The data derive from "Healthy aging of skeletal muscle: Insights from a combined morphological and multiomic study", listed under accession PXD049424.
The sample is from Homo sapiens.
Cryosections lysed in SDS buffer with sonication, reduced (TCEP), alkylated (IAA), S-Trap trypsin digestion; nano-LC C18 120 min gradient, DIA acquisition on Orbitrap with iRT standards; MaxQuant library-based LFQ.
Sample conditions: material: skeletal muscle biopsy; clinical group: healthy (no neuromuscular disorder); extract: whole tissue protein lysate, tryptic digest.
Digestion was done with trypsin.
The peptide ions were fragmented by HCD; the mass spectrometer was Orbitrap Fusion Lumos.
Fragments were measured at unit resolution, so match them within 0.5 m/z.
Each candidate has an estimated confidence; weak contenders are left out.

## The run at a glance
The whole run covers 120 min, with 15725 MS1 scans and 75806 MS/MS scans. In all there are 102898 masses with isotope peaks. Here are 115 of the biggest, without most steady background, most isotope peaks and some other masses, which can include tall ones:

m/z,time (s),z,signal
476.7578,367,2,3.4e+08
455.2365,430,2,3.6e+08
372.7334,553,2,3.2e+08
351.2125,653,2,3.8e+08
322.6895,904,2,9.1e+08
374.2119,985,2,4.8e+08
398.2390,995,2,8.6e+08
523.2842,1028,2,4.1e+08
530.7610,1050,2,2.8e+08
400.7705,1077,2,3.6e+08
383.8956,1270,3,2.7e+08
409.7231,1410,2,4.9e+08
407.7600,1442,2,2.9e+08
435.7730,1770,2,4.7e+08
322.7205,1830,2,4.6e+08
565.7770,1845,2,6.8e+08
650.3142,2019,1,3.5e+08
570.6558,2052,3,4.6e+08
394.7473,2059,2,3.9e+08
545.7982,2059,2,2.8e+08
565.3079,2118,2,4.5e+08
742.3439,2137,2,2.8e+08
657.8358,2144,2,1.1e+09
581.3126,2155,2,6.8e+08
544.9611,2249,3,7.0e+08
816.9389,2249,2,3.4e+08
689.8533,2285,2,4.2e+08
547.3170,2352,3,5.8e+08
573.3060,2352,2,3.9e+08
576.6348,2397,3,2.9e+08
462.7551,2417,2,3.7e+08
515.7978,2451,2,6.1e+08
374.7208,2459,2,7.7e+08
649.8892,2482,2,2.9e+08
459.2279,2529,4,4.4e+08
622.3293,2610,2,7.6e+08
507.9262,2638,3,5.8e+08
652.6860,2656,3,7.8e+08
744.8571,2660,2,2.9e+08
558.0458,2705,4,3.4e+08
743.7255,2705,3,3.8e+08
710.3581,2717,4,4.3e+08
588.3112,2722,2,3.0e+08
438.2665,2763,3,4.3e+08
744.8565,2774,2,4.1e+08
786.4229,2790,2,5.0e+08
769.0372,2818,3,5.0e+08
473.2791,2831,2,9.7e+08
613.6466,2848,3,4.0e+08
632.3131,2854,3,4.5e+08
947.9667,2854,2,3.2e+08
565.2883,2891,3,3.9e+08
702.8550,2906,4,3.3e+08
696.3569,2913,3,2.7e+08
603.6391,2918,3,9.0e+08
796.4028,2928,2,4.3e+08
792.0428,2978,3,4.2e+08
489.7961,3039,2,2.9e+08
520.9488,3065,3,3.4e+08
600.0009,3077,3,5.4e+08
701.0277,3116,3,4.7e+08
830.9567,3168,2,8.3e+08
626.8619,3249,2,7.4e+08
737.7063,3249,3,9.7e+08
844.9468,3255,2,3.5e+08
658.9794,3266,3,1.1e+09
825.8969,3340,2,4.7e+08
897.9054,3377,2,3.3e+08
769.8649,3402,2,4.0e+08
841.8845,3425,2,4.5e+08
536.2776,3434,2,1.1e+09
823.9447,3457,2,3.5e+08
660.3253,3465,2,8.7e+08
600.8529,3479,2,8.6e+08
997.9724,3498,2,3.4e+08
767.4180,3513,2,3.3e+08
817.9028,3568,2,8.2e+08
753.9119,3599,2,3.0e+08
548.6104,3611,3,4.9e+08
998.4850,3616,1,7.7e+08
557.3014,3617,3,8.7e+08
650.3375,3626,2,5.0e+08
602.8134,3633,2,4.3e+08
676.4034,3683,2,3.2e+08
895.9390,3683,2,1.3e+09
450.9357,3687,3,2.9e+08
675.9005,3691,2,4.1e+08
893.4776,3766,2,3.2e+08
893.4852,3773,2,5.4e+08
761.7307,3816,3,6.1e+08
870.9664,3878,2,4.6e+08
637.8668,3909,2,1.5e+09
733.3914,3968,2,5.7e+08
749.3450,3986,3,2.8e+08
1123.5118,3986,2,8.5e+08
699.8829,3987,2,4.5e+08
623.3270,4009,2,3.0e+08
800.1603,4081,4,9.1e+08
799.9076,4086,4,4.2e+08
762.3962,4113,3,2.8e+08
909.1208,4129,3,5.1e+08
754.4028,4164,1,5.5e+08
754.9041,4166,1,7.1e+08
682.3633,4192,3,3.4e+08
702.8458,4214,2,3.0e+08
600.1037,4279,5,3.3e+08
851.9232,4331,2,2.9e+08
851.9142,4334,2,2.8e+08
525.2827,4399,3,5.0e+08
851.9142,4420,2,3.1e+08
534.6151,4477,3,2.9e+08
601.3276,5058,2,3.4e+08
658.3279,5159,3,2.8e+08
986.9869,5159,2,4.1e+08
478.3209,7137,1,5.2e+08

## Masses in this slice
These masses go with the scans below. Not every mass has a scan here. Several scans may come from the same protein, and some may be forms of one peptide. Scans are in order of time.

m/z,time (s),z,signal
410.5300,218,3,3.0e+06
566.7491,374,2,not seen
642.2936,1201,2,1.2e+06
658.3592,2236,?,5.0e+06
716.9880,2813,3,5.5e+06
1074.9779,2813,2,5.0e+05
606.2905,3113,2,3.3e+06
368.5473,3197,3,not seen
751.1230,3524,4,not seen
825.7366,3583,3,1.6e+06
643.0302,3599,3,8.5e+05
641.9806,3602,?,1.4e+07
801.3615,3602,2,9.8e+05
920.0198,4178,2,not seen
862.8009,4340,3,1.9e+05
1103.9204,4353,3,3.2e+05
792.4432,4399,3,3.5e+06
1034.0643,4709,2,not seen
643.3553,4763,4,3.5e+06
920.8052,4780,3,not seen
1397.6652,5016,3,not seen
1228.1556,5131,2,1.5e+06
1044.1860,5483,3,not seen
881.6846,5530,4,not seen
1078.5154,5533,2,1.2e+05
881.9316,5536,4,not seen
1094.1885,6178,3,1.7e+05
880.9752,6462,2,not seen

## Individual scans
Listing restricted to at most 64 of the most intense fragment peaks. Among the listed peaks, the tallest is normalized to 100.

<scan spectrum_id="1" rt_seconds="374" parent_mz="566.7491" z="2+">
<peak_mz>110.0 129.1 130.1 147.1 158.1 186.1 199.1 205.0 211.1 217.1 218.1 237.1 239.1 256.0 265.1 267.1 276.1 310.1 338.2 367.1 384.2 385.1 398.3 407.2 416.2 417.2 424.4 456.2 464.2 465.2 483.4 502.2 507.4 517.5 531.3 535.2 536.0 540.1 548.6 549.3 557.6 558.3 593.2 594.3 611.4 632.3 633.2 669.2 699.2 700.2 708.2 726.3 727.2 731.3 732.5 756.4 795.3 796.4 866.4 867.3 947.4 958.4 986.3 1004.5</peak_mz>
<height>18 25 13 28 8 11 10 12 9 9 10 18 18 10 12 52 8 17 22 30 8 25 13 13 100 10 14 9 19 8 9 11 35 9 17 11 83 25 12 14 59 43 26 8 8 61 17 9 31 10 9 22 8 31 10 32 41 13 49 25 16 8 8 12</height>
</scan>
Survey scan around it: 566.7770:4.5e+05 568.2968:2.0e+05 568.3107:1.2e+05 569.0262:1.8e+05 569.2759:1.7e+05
Assigned peaks:
147.1,y1 +K
464.2,y4 +GPY
593.2,y5 +E
795.3,y7 +SD
398.3,y7++
866.4,y8 +A
502.2,y9++ +H
267.1,b2 +[+27.9949]-TH
338.2,b3 +A
540.1,b5 +SD
669.2,b6 +E
726.3,b7 +G
986.3,b9 +PY
129.1,y1-H2O
239.1,a2
958.4,a9
310.1,y2 or a3
407.2,y3 or b4-H2O
708.2,y6 or b7-H2O
557.6,prec-H2O++
110.0,Imm-H
465.2,y4 isotope
594.3,y5 isotope
727.2,b7 isotope
796.4,y7 isotope
867.3,y8 isotope
Top candidate: [+27.9949]-THASDEGPYK - moderate, 75%; else T[+27.9949]HASDEGPYK - very weak, 10%

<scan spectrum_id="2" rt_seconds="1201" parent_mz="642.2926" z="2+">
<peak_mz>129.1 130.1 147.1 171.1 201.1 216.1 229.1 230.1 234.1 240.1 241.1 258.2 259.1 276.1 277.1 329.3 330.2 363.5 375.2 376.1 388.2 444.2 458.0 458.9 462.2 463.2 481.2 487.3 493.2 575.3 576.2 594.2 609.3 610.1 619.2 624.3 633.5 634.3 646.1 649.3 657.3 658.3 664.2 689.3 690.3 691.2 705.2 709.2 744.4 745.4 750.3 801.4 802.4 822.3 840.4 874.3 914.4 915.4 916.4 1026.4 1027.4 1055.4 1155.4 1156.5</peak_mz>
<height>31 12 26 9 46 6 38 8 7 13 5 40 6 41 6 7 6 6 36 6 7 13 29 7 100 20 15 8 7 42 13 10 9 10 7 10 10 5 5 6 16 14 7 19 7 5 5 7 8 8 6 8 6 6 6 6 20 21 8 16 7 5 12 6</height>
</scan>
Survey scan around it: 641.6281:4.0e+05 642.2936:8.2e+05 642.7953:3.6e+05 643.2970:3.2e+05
Assigned peaks:
147.1,y1 +K
276.1,y2 +E
375.2,y3 +V
462.2,y4 +S
575.3,y5 +L
689.3,y6 +N
840.4,y7 +C[+47.9847]
1055.4,y9 +TN
229.1,b2 +VE
444.2,b4 +TN
709.2,b6 +C[+47.9847]N
129.1,y1-H2O
201.1,a2
633.5,prec-H2O++
376.1,y3 isotope
463.2,y4 isotope
576.2,y5 isotope
690.3,y6 isotope
Top candidate: VETNC[+47.9847]NLSVEK - strong, 90%

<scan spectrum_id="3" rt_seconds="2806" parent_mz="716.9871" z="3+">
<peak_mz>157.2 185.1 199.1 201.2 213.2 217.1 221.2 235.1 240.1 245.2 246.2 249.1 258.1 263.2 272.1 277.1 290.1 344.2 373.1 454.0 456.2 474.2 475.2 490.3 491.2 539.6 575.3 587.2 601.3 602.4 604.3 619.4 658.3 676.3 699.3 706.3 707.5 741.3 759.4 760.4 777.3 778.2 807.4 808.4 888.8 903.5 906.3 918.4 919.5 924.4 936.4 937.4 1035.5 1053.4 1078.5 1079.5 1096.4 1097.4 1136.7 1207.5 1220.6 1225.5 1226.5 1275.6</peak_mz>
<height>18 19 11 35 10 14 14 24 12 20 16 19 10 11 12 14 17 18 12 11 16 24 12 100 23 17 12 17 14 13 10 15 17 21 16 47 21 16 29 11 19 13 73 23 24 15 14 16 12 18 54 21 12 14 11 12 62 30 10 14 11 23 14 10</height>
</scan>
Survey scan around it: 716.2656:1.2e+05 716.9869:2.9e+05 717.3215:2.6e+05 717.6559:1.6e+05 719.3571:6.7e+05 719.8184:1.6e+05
Assigned peaks:
490.3,y4
619.4,y5 +E
706.3,y6 +S
807.4,y7 +T
936.4,y8 +E
1096.4,y9 +C[+57.0215]
1225.5,y10 +E
888.8,y15++
258.1,b2 +EK
373.1,b3 +D
474.2,b4 +T
676.3,b6 +MA
777.3,b7 +T
924.4,b8 +F
1053.4,b9 +E
601.3,y5-H2O
918.4,y8-H2O
1207.5,y10-H2O
240.1,b2-H2O
456.2,b4-H2O
587.2,b5-H2O
658.3,b6-H2O
759.4,b7-H2O
491.2,y4 isotope
707.5,y6 isotope
760.4,b7-H2O isotope
808.4,y7 isotope
919.5,y8-H2O isotope
937.4,y8 isotope
1097.4,y9 isotope
1226.5,y10 isotope
Top candidate: EKDTMATFEC[+57.0215]ETSEPFVK - very strong, 99%

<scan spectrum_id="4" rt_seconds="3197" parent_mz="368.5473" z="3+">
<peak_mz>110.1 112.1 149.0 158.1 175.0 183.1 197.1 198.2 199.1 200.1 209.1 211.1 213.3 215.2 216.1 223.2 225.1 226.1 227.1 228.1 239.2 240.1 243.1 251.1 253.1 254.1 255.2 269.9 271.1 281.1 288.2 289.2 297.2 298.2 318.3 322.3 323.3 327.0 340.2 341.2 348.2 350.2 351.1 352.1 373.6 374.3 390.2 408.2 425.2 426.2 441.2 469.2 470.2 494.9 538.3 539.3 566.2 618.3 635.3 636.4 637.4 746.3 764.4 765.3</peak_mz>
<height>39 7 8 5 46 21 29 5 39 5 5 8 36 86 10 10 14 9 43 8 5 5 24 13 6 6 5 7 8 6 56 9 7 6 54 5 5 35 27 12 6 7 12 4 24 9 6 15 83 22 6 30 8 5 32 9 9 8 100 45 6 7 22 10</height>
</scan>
Assigned peaks:
175.0,y1 +R
288.2,y2 +L
425.2,y3 +H
213.3,y3++
538.3,y4 +L
269.9,y4++
635.3,y5 +P
318.3,y5++
764.4,y6 +E
227.1,b2 +PE
340.2,b3 +L
469.2,b4 +E
566.2,b5 +P
158.1,y1-NH3
271.1,y2-NH3
408.2,y3-NH3
209.1,b2-H2O
199.1,a2
110.1,Imm-H
426.2,y3 isotope
470.2,b4 isotope
539.3,y4 isotope
636.4,y5 isotope
765.3,y6 isotope
Top candidate: PELEPLHLR - very strong, 99%

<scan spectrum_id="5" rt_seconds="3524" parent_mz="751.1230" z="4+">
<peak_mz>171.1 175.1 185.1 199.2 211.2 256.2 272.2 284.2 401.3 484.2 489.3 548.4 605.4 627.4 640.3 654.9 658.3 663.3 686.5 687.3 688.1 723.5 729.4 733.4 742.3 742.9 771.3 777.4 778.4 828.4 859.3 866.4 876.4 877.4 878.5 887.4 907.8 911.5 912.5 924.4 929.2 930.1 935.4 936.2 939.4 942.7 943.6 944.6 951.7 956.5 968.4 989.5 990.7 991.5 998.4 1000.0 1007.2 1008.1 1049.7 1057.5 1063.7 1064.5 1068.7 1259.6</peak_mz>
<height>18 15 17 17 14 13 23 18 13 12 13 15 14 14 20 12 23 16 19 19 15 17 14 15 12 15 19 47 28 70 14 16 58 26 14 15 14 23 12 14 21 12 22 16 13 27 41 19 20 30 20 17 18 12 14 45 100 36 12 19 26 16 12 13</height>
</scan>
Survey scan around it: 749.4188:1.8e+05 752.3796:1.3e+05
Assigned peaks:
284.2,y2 +HK
548.4,y4 +YT
663.3,y5 +D
777.4,y6 +N
876.4,y7 +V
989.5,y8 +I
1068.7,y17++
968.4,y24+++
199.2,b2 +VV
256.2,b3 +G
640.3,b6 +RPM
866.4,b8 +PE
484.2,b9++ +T
1007.2,b17++
1063.7,b18++ +I
171.1,a2
935.4,y23+++ or y15-H2O++
778.4,y6 isotope
877.4,y7 isotope
Top candidate: VVGRPMPETFWFHDGQQIVNDYTHK - strong, 90%

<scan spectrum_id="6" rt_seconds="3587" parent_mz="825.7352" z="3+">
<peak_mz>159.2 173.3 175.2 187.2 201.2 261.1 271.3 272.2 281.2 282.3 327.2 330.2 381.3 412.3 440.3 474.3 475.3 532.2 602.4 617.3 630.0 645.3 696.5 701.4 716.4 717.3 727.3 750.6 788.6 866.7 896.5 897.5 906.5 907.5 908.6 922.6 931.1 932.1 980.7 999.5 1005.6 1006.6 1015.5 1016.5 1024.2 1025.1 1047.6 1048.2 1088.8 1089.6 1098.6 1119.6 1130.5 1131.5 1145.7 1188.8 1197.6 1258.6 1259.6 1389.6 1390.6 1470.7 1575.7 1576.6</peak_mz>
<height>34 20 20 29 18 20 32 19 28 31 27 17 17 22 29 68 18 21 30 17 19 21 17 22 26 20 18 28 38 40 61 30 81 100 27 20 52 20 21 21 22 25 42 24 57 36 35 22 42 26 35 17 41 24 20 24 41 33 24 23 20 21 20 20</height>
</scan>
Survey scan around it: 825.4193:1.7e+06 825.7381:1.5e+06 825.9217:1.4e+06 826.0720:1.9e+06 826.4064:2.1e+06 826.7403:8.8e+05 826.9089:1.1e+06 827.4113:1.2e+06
Assigned peaks:
175.2,y1 +R
474.3,y4 +PSD
602.4,y5 +Q
701.4,y6 +V
1015.5,y9 +GQE
1130.5,y10 +D
1258.6,y11 +K
630.0,y11++
1389.6,y12 +M
1575.7,y13 +W
788.6,y13++
866.7,y15++ +GV
931.1,y16++ +E
980.7,y17++ +V
1024.2,y18++ +S
1088.8,y19++ +E
1188.8,y21++ +SL
187.2,b2 +VS
282.3,b3-H2O
750.6,b14-H2O++
716.4,a7
475.3,y4 isotope
1016.5,y9 isotope
1131.5,y10 isotope
1259.6,y11 isotope
1390.6,y12 isotope
1576.6,y13 isotope
Top candidate: VSLESVEGVWMKDGQEVQPSDR - very strong, 99%

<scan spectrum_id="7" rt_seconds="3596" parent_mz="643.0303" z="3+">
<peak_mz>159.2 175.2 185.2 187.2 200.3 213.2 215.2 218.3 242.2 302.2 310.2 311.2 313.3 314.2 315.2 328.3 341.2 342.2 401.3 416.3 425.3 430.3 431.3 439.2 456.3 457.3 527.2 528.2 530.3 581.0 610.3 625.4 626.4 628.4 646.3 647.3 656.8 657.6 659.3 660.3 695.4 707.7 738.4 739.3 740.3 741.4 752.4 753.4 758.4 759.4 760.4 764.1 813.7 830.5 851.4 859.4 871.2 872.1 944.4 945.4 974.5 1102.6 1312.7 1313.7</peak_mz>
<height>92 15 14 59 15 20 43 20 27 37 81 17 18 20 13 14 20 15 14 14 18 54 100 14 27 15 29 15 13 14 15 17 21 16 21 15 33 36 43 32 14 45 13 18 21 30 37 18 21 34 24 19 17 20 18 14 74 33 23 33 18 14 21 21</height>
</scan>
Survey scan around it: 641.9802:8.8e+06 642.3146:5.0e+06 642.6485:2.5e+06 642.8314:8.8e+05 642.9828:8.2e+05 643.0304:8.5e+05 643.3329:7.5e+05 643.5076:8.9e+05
Assigned peaks:
646.3,y6
859.4,y8 +VN
430.3,y8++
974.5,y9 +D
1102.6,y10 +K
1312.7,y12 +PL
656.8,y12++
707.7,y13++ +T
764.1,y14++ +I
813.7,y15++ +V
871.2,y16++ +D
187.2,b2 +SV
302.2,b3 +D
401.3,b4 +V
416.3,y4-H2O
530.3,y5-NH3
628.4,y6-H2O
159.2,a2
1313.7,y12 isotope
Top candidate: SVDVITPLKDVNVIEGTK - very strong, 99%

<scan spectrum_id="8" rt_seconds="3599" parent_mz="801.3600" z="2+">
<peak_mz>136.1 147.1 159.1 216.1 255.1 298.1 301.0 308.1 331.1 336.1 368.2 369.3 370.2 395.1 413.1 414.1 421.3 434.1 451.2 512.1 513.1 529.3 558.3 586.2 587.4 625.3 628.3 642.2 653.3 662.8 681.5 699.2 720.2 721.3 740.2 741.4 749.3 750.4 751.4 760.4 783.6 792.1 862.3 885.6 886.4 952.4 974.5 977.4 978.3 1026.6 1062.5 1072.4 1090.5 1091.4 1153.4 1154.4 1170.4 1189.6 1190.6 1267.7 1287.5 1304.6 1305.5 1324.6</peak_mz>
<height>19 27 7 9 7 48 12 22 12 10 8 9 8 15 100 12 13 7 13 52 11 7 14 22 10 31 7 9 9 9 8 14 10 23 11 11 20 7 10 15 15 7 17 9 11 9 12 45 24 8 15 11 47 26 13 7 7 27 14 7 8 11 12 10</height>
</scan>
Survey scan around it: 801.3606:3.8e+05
Assigned peaks:
147.1,y1 +K
298.1,y2 +C[+47.9847]
413.1,y3 +D
512.1,y4 +V
625.3,y5 +I
740.2,y6 +D
1153.4,y9 +HYL
336.1,b3 +YDG
586.2,b5 +IH
749.3,b6 +Y
862.3,b7 +L
977.4,b8 +D
1090.5,b9 +I
1189.6,b10 +V
1304.6,b11 +D
395.1,y3-H2O
1072.4,b9-H2O
1287.5,b11-NH3
308.1,a3
558.3,a5
721.3,a6
1062.5,a9
414.1,y3 isotope
513.1,y4 isotope
750.4,b6 isotope
978.3,b8 isotope
1091.4,b9 isotope
1154.4,y9 isotope
1190.6,b10 isotope
Top candidate: YDGIHYLDIVDC[+47.9847]K - weak, 40%

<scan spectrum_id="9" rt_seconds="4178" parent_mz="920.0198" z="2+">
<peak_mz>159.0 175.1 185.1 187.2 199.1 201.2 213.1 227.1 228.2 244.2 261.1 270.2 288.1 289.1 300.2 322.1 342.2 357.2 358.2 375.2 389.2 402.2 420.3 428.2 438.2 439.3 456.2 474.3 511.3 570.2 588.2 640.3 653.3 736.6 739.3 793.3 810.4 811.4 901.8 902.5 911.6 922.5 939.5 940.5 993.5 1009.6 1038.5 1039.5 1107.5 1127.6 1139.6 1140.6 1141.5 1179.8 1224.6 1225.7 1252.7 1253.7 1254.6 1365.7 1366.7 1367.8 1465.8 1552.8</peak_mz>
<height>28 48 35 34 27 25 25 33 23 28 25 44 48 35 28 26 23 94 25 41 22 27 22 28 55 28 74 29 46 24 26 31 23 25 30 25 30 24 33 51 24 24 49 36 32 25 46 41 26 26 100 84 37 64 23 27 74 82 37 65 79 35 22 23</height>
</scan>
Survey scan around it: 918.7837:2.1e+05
Assigned peaks:
511.3,y4
640.3,y5 +E
739.3,y6 +V
810.4,y7 +A
939.5,y8 +E
1038.5,y9 +V
1139.6,y10 +T
1252.7,y11 +L
1365.7,y12 +I
175.1,b2 +SS
288.1,b3 +I
375.2,b4 +S
474.3,b5 +V
1465.8,b14
793.3,y7-NH3
922.5,y8-NH3
270.2,b3-H2O
357.2,b4-H2O
456.2,b5-H2O
570.2,y10++ or b6-NH3
358.2,b4-H2O isotope
940.5,y8 isotope
1140.6,y10 isotope
Top candidate: SSISVILTVEAVEHQVK - very strong, 99%

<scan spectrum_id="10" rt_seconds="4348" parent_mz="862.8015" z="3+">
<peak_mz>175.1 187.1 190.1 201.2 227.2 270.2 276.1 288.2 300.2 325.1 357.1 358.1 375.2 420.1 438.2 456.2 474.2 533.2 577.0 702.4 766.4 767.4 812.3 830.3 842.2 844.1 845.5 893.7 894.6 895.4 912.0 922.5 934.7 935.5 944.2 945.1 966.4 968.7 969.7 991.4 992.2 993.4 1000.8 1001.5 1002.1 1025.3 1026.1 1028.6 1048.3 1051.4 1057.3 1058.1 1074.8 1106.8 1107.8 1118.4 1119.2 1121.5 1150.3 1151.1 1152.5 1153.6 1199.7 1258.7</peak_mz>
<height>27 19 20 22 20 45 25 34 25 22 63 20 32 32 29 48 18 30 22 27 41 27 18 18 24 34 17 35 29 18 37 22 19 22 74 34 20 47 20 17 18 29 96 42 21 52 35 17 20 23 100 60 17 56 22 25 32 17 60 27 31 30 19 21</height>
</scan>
Relative to scan 9, the neutral mass is about 747.36 Da heavier. Shared peaks include scan 9's b2, b3 and b5. Moved by the same mass: scan 9's y4 to 1258.7 (y10 here).
Assigned peaks:
276.1,y2 +EK
766.4,y6
993.4,y8 +VK
1121.5,y9 +Q
1258.7,y10 +H
844.1,y14++
893.7,y15++ +V
944.2,y16++ +T
1000.8,y17++ +L
1057.3,y18++ +I
1150.3,y20++ +SV
175.1,b2 +SS
288.2,b3 +I
474.2,b5 +SV
1199.7,b12
270.2,b3-H2O
456.2,b5-H2O
357.1,b4-H2O or y3-H2O
375.2,y3 or b4
1106.8,y19++ or b20++
Top candidate: SSISVILTVEAVEHQVKPM[+15.9949]FVEK - very strong, 99%

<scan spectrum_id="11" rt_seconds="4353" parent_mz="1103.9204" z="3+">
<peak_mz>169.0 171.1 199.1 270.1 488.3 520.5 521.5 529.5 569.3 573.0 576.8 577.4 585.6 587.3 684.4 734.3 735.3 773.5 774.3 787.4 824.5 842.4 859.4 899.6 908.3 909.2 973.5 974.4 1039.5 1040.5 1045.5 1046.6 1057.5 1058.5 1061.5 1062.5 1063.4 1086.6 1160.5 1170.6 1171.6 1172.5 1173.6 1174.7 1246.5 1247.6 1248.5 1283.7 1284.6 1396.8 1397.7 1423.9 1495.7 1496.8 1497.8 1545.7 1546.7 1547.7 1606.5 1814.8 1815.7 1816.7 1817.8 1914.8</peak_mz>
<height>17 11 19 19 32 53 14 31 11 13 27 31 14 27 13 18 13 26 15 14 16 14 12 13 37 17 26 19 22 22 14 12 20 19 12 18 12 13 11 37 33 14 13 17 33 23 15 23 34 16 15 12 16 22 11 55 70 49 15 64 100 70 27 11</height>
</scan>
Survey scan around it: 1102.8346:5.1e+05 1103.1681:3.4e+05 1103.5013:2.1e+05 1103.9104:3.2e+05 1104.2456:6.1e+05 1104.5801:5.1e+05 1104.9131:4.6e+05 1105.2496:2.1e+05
Assigned peaks:
488.3,y4
587.3,y5 +V
787.4,y7 +TV
973.5,y8 +W
1246.5,y11 +SGE
1545.7,y14 +PSD
773.5,y14++
859.4,y16++ +AT
1814.8,y17 +P
908.3,y17++
199.1,b2 +VV
569.3,b5 +IKE
684.4,b6 +D
842.4,b8 +GT
1057.5,b10 +QS
529.5,b10++
1283.7,b12 +LI
1396.8,b13 +I
1495.7,b14 +V
1061.5,y20-H2O++
1039.5,b10-H2O
1040.5,b10-NH3
171.1,a2
1160.5,b23-NH3++ or b23-H2O++
1170.6,y22++ or b11
974.4,y8 isotope
1247.6,y11 isotope
1397.7,b13 isotope
Top candidate: VVIKEDGTQSLIIVPATPSDSGEWTVVAQNR - very strong, 99%

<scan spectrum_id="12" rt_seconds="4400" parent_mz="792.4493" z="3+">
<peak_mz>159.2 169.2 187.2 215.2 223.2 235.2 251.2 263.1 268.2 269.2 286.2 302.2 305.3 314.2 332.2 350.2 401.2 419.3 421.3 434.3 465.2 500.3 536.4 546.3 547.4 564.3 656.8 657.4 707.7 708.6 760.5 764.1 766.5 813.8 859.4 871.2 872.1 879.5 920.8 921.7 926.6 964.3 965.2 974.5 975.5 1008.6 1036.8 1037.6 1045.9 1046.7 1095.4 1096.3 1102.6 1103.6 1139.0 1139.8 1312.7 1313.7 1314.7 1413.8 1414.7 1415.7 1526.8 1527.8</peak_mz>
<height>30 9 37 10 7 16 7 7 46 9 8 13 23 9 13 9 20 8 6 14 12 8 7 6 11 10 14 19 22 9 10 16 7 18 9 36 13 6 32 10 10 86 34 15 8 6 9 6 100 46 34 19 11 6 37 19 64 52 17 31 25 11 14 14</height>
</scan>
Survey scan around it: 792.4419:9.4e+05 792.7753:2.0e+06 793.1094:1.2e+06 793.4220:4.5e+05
Relative to scan 7, this peptide measures about 448.26 Da heavier. Shared peaks include scan 7's y9, y10, y12, y12++, y13++, y14++, y15++ and y16++.
Assigned peaks:
305.3,y3 +GTK
434.3,y4 +E
547.4,y5 +I
760.5,y7 +NV
859.4,y8 +V
974.5,y9 +D
1102.6,y10 +K
1312.7,y12 +PL
656.8,y12++
1413.8,y13 +T
707.7,y13++
1526.8,y14 +I
764.1,y14++
813.8,y15++ +V
871.2,y16++ +D
920.8,y17++ +V
964.3,y18++ +S
1045.9,y19++ +Y
1095.4,y20++ +V
1139.0,y21++ +S
187.2,b2 +VS
286.2,b3 +V
536.4,b5 +YS
169.2,b2-H2O
268.2,b3-H2O
159.2,a2
975.5,y9 isotope
1103.6,y10 isotope
1313.7,y12 isotope
1414.7,y13 isotope
1527.8,y14 isotope
Top candidate: VSVYSVDVITPLKDVNVIEGTK - strong, 90%

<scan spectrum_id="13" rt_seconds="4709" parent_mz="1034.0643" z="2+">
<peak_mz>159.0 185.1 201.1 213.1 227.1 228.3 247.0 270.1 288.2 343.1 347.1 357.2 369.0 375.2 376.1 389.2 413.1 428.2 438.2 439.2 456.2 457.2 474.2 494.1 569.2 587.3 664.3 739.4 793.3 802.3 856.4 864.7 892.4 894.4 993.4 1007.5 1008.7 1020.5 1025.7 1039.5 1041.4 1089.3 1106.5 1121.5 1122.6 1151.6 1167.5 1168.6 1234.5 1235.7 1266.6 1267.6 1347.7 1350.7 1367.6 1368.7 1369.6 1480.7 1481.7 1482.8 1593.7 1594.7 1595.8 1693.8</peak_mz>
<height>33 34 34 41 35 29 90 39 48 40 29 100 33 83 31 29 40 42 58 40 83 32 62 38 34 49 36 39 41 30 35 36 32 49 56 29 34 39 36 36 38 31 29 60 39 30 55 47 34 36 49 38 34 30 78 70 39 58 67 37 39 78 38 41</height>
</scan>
Relative to scan 9, this peptide measures about 228.09 Da heavier. Shared peaks include that scan's b3. Moved by the same mass: scan 9's y4 to 739.4 (y6 here), y8 to 1167.5 (y10 here), y9 to 1266.6 (y11 here), y10 to 1367.6 (y12 here), y11 to 1480.7 (y13 here).
Assigned peaks:
247.0,y2 +PM
739.4,y6
1167.5,y10
1266.6,y11 +V
1367.6,y12 +T
1480.7,y13 +L
288.2,b3 +SSI
587.3,b6 +SVI
1350.7,y12-NH3
270.1,b3-H2O
569.2,b6-H2O
347.1,a4
357.2,b4-H2O or y3-H2O
375.2,y3 or b4
456.2,b5-H2O or y4-H2O
474.2,y4 or b5
1593.7,y14 or b15
1168.6,y10 isotope
1267.6,y11 isotope
1368.7,y12 isotope
1481.7,y13 isotope
Top candidate: SSISVILTVEAVEHQVKPM - very strong, 99%

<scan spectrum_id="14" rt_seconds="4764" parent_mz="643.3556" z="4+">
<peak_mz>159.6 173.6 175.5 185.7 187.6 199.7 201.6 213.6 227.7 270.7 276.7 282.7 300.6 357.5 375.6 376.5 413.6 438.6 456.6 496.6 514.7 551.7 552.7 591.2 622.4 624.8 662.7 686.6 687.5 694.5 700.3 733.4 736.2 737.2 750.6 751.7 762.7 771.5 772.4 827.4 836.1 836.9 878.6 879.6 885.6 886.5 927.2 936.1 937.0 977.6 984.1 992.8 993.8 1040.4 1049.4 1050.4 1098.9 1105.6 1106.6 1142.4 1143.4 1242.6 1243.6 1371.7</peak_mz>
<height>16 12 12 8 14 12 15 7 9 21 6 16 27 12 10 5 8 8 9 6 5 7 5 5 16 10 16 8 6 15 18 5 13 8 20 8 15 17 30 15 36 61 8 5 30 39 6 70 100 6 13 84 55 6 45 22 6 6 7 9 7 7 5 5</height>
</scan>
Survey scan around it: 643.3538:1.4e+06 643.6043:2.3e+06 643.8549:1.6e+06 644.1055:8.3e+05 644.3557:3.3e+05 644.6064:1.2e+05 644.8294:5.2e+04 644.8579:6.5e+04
Compared with scan 10, the neutral mass is about 15.99 Da lighter. Shifted by that mass, divided by the ion's charge: scan 10's y6 to 750.6, y8 to 977.6, y9 to 1105.6, y10 to 1242.6, y14++ to 836.1.
Assigned peaks:
750.6,y6
878.6,y7 +K
977.6,y8 +V
1105.6,y9 +Q
1242.6,y10 +H
1371.7,y11 +E
686.6,y11++
736.2,y12++ +V
771.5,y13++ +A
514.7,y13+++
836.1,y14++ +E
885.6,y15++ +V
936.1,y16++ +T
992.8,y17++ +L
1049.4,y18++ +I
1142.4,y20++ +SV
700.3,b7
762.7,y13-H2O++
927.2,y16-H2O++
751.7,y6 isotope
879.6,y7 isotope
1243.6,y10 isotope
Top candidate: SSISVILTVEAVEHQVKPMFVEK - very strong, 99%

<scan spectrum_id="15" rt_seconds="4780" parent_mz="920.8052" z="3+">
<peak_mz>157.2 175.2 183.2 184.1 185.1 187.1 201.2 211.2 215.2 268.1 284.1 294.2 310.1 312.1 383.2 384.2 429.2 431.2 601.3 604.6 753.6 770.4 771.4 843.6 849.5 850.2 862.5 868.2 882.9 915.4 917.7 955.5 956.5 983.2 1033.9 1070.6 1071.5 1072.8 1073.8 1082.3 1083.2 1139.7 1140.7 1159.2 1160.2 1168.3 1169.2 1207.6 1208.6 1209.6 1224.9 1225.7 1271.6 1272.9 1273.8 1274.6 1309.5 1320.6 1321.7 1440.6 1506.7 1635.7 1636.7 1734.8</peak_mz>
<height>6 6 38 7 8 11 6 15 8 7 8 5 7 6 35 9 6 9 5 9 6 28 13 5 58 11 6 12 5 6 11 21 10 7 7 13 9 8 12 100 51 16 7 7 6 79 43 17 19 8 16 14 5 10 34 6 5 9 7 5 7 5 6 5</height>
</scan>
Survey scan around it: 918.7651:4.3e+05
Assigned peaks: none made
Top candidate: no reliable match

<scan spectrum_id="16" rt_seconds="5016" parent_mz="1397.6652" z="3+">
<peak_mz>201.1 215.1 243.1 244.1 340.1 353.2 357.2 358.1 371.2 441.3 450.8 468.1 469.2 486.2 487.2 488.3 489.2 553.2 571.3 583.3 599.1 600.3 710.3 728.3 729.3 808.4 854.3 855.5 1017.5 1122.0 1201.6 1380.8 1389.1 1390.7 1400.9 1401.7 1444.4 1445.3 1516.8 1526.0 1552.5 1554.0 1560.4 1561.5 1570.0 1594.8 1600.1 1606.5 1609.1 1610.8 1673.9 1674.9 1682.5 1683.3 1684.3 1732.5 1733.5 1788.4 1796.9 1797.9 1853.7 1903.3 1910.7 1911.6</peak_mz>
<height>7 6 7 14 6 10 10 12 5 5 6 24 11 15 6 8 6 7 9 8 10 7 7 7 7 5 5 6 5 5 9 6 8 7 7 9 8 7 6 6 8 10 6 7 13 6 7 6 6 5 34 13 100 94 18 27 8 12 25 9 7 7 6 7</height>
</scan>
Assigned peaks:
488.3,y4
854.3,y7 +HND
1017.5,y8 +Y
1570.0,y27++
1682.5,y29++ +PE
1732.5,y30++ +V
1796.9,y31++ +E
1853.7,y32++ +I
486.2,b4
599.1,b5 +I
728.3,b6 +E
1390.7,b12
1673.9,y29-H2O++
353.2,b3-H2O
468.1,b4-H2O
710.3,b6-H2O
215.1,a2
487.2,b4 isotope
Top candidate: ELQDIEVPESYSGELECIVSPENIEGKWYHNDVELK - strong, 90%

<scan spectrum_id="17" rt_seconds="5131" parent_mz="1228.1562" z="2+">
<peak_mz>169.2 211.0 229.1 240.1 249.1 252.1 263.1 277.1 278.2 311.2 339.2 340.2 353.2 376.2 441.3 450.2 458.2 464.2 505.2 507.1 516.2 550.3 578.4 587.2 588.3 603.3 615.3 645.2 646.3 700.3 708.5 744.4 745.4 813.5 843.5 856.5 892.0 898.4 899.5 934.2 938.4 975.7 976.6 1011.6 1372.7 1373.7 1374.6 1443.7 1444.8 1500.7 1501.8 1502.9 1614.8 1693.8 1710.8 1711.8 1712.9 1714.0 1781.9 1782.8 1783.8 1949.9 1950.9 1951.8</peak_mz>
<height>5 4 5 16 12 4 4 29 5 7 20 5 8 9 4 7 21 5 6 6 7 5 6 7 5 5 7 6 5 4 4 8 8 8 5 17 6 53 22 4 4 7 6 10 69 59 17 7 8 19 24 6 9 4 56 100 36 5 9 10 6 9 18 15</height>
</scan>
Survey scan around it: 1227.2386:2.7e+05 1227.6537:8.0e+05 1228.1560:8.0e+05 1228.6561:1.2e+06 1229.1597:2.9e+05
Assigned peaks: none made
Top candidate: unknown

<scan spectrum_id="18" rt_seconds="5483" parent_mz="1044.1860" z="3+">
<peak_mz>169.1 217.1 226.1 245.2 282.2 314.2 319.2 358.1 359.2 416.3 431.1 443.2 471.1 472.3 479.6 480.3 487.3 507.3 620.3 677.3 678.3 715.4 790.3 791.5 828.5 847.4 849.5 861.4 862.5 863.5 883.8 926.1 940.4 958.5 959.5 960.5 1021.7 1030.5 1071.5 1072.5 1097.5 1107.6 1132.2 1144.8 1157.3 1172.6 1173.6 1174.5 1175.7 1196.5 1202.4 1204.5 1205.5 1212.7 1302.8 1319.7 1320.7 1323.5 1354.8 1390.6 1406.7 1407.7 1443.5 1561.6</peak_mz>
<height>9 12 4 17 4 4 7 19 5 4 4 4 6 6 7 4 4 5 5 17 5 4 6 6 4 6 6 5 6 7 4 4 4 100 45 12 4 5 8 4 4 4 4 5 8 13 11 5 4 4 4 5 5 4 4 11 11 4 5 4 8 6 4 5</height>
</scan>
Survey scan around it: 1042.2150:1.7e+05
Assigned peaks:
319.2,y3 +SGR
507.3,y5 +ST
620.3,y6 +L
677.3,y7 +G
790.3,y8 +L
861.4,y9 +A
958.5,y10 +P
1071.5,y11 +I
1172.6,y12 +T
1319.7,y13 +F
245.2,b2 +ML
358.1,b3 +L
471.1,b4 +I
715.4,b6 +ED
1204.5,b10
1390.6,b12 +DA
1561.6,b14 +GN
1030.5,b18++
940.4,y10-H2O
217.1,a2
443.2,a4
359.2,b3 isotope
678.3,y7 isotope
959.5,y10 isotope
1072.5,y11 isotope
1173.6,y12 isotope
1205.5,b10 isotope
1320.7,y13 isotope
Top candidate: MLLIEDMTKEDAGNYSFTIPALGLSTSGR - very strong, 99%

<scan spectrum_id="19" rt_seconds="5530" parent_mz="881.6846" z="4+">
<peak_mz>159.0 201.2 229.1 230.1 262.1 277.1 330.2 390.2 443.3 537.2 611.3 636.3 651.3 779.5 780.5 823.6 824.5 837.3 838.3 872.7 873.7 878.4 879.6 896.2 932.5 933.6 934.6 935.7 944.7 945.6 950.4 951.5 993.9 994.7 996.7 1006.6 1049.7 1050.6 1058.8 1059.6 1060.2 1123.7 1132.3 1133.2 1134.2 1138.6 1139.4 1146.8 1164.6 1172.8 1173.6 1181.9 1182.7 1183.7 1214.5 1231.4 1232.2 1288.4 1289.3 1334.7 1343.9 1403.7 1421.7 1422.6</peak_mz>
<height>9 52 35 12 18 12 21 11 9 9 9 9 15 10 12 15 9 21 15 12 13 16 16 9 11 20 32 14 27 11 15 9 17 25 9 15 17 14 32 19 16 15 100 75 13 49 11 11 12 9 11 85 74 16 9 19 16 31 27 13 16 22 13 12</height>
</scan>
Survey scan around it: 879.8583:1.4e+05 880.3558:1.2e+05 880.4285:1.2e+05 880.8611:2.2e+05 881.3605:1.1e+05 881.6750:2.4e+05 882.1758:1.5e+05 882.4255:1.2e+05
Assigned peaks:
262.1,y2 +DK
390.2,y3 +K
537.2,y4 +F
651.3,y5 +N
837.3,y6 +W
950.4,y7 +L
1049.7,y8 +V
1164.6,y9 +D
1334.7,y11 +GI
1421.7,y12 +S
823.6,y14++ +SH
944.7,y16++ +EL
993.9,y17++ +V
1058.8,y18++ +E
1132.3,y19++ +F
1181.9,y20++ +V
1231.4,y21++ +V
1288.4,y22++ +N
229.1,b2 +DL
330.2,b3 +T
1403.7,y12-H2O
201.2,a2
932.5,y7-H2O or b8-NH3
159.0,Imm-W
838.3,y6 isotope
951.5,y7 isotope
1050.6,y8 isotope
1422.6,y12 isotope
Top candidate: DLTC[+57.0215]TETQNVVFEVELSHSGIDVLWNFKDK - very strong, 99%

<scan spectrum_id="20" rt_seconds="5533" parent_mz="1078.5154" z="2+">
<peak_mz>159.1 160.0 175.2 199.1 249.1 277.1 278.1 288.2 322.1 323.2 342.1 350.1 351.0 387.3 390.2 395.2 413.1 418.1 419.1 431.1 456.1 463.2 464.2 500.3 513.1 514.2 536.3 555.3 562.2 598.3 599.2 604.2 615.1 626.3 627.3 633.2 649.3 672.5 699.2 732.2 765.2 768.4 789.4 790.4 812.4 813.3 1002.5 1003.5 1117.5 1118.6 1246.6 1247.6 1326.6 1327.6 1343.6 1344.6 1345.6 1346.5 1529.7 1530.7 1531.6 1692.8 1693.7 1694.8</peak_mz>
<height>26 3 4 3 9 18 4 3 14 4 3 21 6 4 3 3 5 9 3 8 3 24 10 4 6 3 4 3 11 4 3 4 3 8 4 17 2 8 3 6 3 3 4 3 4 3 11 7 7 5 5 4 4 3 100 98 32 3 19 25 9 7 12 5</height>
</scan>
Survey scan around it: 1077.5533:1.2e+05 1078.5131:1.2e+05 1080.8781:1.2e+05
Assigned peaks:
175.2,y1 +R
288.2,y2 +I
387.3,y3 +V
500.3,y4 +L
789.4,y6 +C[+57.0215]E
1344.6,y11
1530.7,y12 +W
1693.7,y13 +Y
277.1,b2 +IY
463.2,b3 +W
626.3,b4 +Y
812.4,b5 +W
1326.6,y11-H2O
249.1,a2
598.3,a4
159.1,Imm-W
464.2,b3 isotope
627.3,b4 isotope
1345.6,y11 isotope
1531.6,y12 isotope
1694.8,y13 isotope
Top candidate: IYWYWPEDN[+0.9840]VC[+57.0215]ELVIR - weak, 45%; else IYWYWPEDNVC[+57.0215]ELVIR via the M+1 peak - weak, 45%

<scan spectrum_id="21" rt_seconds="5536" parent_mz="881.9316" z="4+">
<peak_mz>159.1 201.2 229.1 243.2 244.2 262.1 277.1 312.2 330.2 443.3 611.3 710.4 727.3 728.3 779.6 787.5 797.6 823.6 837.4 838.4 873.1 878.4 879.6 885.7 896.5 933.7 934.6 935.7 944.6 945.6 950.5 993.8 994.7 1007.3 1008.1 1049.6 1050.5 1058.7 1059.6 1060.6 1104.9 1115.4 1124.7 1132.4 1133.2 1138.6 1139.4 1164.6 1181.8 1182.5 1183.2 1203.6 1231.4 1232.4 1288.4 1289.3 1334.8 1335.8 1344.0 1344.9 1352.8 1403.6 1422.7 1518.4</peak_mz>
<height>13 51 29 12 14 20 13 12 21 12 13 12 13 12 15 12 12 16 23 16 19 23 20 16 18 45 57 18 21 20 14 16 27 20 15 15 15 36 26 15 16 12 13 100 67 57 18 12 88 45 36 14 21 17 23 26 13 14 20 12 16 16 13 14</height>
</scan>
Assigned peaks:
262.1,y2 +DK
837.4,y6
950.5,y7 +L
1049.6,y8 +V
1164.6,y9 +D
1334.8,y11 +GI
823.6,y14++ +SHS
944.6,y16++ +EL
1058.7,y18++ +EV
1132.4,y19++ +F
1181.8,y20++ +V
1231.4,y21++ +V
1288.4,y22++ +N
229.1,b2 +DL
330.2,b3 +T
244.2,y2-H2O
312.2,b3-H2O
201.2,a2
159.1,Imm-W
838.4,y6 isotope
Top candidate: DLTC[+57.0215]TETQNVVFEVELSHSGIDVLWNFKDK via the M+1 peak - moderate, 80%

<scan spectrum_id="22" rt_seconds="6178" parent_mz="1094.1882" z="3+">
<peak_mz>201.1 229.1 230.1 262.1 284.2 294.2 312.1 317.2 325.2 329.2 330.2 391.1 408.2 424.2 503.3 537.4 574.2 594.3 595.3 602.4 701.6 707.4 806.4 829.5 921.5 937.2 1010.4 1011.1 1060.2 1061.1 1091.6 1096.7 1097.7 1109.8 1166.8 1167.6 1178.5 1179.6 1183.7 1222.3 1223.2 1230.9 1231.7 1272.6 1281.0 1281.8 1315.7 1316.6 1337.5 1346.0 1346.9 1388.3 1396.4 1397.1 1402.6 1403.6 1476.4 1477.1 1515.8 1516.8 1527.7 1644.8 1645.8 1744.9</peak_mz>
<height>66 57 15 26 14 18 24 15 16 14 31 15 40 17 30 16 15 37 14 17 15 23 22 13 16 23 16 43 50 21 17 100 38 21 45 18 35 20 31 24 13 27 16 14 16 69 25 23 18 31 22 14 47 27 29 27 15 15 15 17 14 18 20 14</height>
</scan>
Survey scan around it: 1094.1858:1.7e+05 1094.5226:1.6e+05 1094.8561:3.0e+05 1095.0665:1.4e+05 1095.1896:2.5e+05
Compared with scan 19, the neutral mass is about 243.17 Da lighter. Recurring here: that scan's b2 and b3. Shifted by that mass: that scan's y4 to 294.2 (y2 here), y5 to 408.2 (y3 here), y6 to 594.3 (y4 here), y7 to 707.4 (y5 here), y8 to 806.4 (y6 here).
Assigned peaks:
294.2,y2 +FK
408.2,y3 +N
594.3,y4 +W
707.4,y5 +L
806.4,y6 +V
921.5,y7 +D
1091.6,y9 +GI
1178.5,y10 +S
1315.7,y11 +H
1402.6,y12 +S
1515.8,y13 +L
1644.8,y14 +E
937.2,y16++ +EV
1010.4,y17++ +F
1060.2,y18++ +V
1109.8,y19++ +V
1166.8,y20++ +N
1230.9,y21++ +Q
1281.0,y22++ +T
1346.0,y23++ +E
1396.4,y24++ +T
1476.4,y25++ +C[+57.0215]
229.1,b2 +DL
330.2,b3 +T
391.1,y3-NH3
312.1,b3-H2O
201.1,a2
1272.6,y22-NH3++ or y22-H2O++
595.3,y4 isotope
1179.6,y10 isotope
1316.6,y11 isotope
1403.6,y12 isotope
1645.8,y14 isotope
Top candidate: DLTC[+57.0215]TETQNVVFEVELSHSGIDVLWNFK - strong, 90%

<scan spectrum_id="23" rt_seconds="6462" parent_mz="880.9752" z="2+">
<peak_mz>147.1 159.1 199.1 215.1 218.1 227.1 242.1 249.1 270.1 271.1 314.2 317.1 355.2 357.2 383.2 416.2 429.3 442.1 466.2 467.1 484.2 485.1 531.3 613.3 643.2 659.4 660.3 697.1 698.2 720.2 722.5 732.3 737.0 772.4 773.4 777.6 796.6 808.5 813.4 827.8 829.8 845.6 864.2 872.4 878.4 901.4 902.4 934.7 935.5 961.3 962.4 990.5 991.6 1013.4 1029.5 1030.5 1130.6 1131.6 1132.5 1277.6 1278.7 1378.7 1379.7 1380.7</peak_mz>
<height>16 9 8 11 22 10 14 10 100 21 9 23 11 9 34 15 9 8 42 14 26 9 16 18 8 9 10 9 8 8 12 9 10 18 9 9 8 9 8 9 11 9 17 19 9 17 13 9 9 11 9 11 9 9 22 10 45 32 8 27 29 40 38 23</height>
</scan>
Assigned peaks:
147.1,y1 +K
218.1,y2 +A
317.1,y3 +V
416.2,y4 +V
531.3,y5 +D
659.4,y6 +Q
772.4,y7 +L
901.4,y8 +E
1029.5,y9 +Q
1130.6,y10 +T
1277.6,y11 +F
1378.7,y12 +T
270.1,b2 +[+27.9949]-QL
383.2,b3 +I
484.2,b4 +T
732.3,b6 +FT
466.2,b4-H2O
613.3,b5-H2O
242.1,a2
355.2,a3
485.1,b4 isotope
773.4,y7 isotope
1030.5,y9 isotope
1131.6,y10 isotope
1379.7,y12 isotope
Top candidate: [+27.9949]-QLITFTQELQDVVAK - strong, 90%

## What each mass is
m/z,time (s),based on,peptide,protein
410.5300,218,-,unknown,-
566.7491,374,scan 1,[+27.9949]-THASDEGPYK (site uncertain),TTN
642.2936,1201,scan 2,VETNC[+47.9847]NLSVEK,TTN
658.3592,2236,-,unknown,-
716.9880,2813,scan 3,EKDTMATFEC[+57.0215]ETSEPFVK,TTN
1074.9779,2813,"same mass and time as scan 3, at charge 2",EKDTMATFEC[+57.0215]ETSEPFVK,TTN
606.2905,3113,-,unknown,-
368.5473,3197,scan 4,PELEPLHLR,TTN
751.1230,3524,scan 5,VVGRPMPETFWFHDGQQIVNDYTHK,TTN
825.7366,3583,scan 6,VSLESVEGVWMKDGQEVQPSDR,TTN
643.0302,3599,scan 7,SVDVITPLKDVNVIEGTK,TTN
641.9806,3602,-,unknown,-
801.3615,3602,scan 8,YDGIHYLDIVDC[+47.9847]K (only a guess),"TTN, if the peptide is right"
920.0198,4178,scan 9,SSISVILTVEAVEHQVK,TTN
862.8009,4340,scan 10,SSISVILTVEAVEHQVKPM[+15.9949]FVEK,TTN
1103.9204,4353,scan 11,VVIKEDGTQSLIIVPATPSDSGEWTVVAQNR,TTN
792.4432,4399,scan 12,VSVYSVDVITPLKDVNVIEGTK,TTN
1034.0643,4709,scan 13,SSISVILTVEAVEHQVKPM,TTN
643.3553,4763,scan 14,SSISVILTVEAVEHQVKPMFVEK,TTN
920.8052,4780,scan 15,unknown,-
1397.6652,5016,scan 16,ELQDIEVPESYSGELECIVSPENIEGKWYHNDVELK,TTN
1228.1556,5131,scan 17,unknown,-
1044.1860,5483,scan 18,MLLIEDMTKEDAGNYSFTIPALGLSTSGR,TTN
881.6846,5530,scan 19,DLTC[+57.0215]TETQNVVFEVELSHSGIDVLWNFKDK,TTN
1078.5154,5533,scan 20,IYWYWPEDN[+0.9840]VC[+57.0215]ELVIR (uncertain),TTN
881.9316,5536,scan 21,DLTC[+57.0215]TETQNVVFEVELSHSGIDVLWNFKDK via the M+1 peak (uncertain),"TTN, if the peptide is right"
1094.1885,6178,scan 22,DLTC[+57.0215]TETQNVVFEVELSHSGIDVLWNFK,TTN
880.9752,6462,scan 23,[+27.9949]-QLITFTQELQDVVAK,TTN

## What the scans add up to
- Scans 1, 2, 3, 4, 5, 6, 7, 9, 10, 11, 12, 13, 14, 16, 18, 19, 20, 22 and 23: 18 peptides of Titin (TTN, Q8WZ42). These scans cover residues 1480-1535, 1539-1561, 1675-1683, 2124-2139, 2172-2204, 2272-2307, 2379-2400, 2411-2461, 2507-2516, 2522-2532 and 2541-2570 of its 34350 residues. Scans 8 and 21 may belong here too.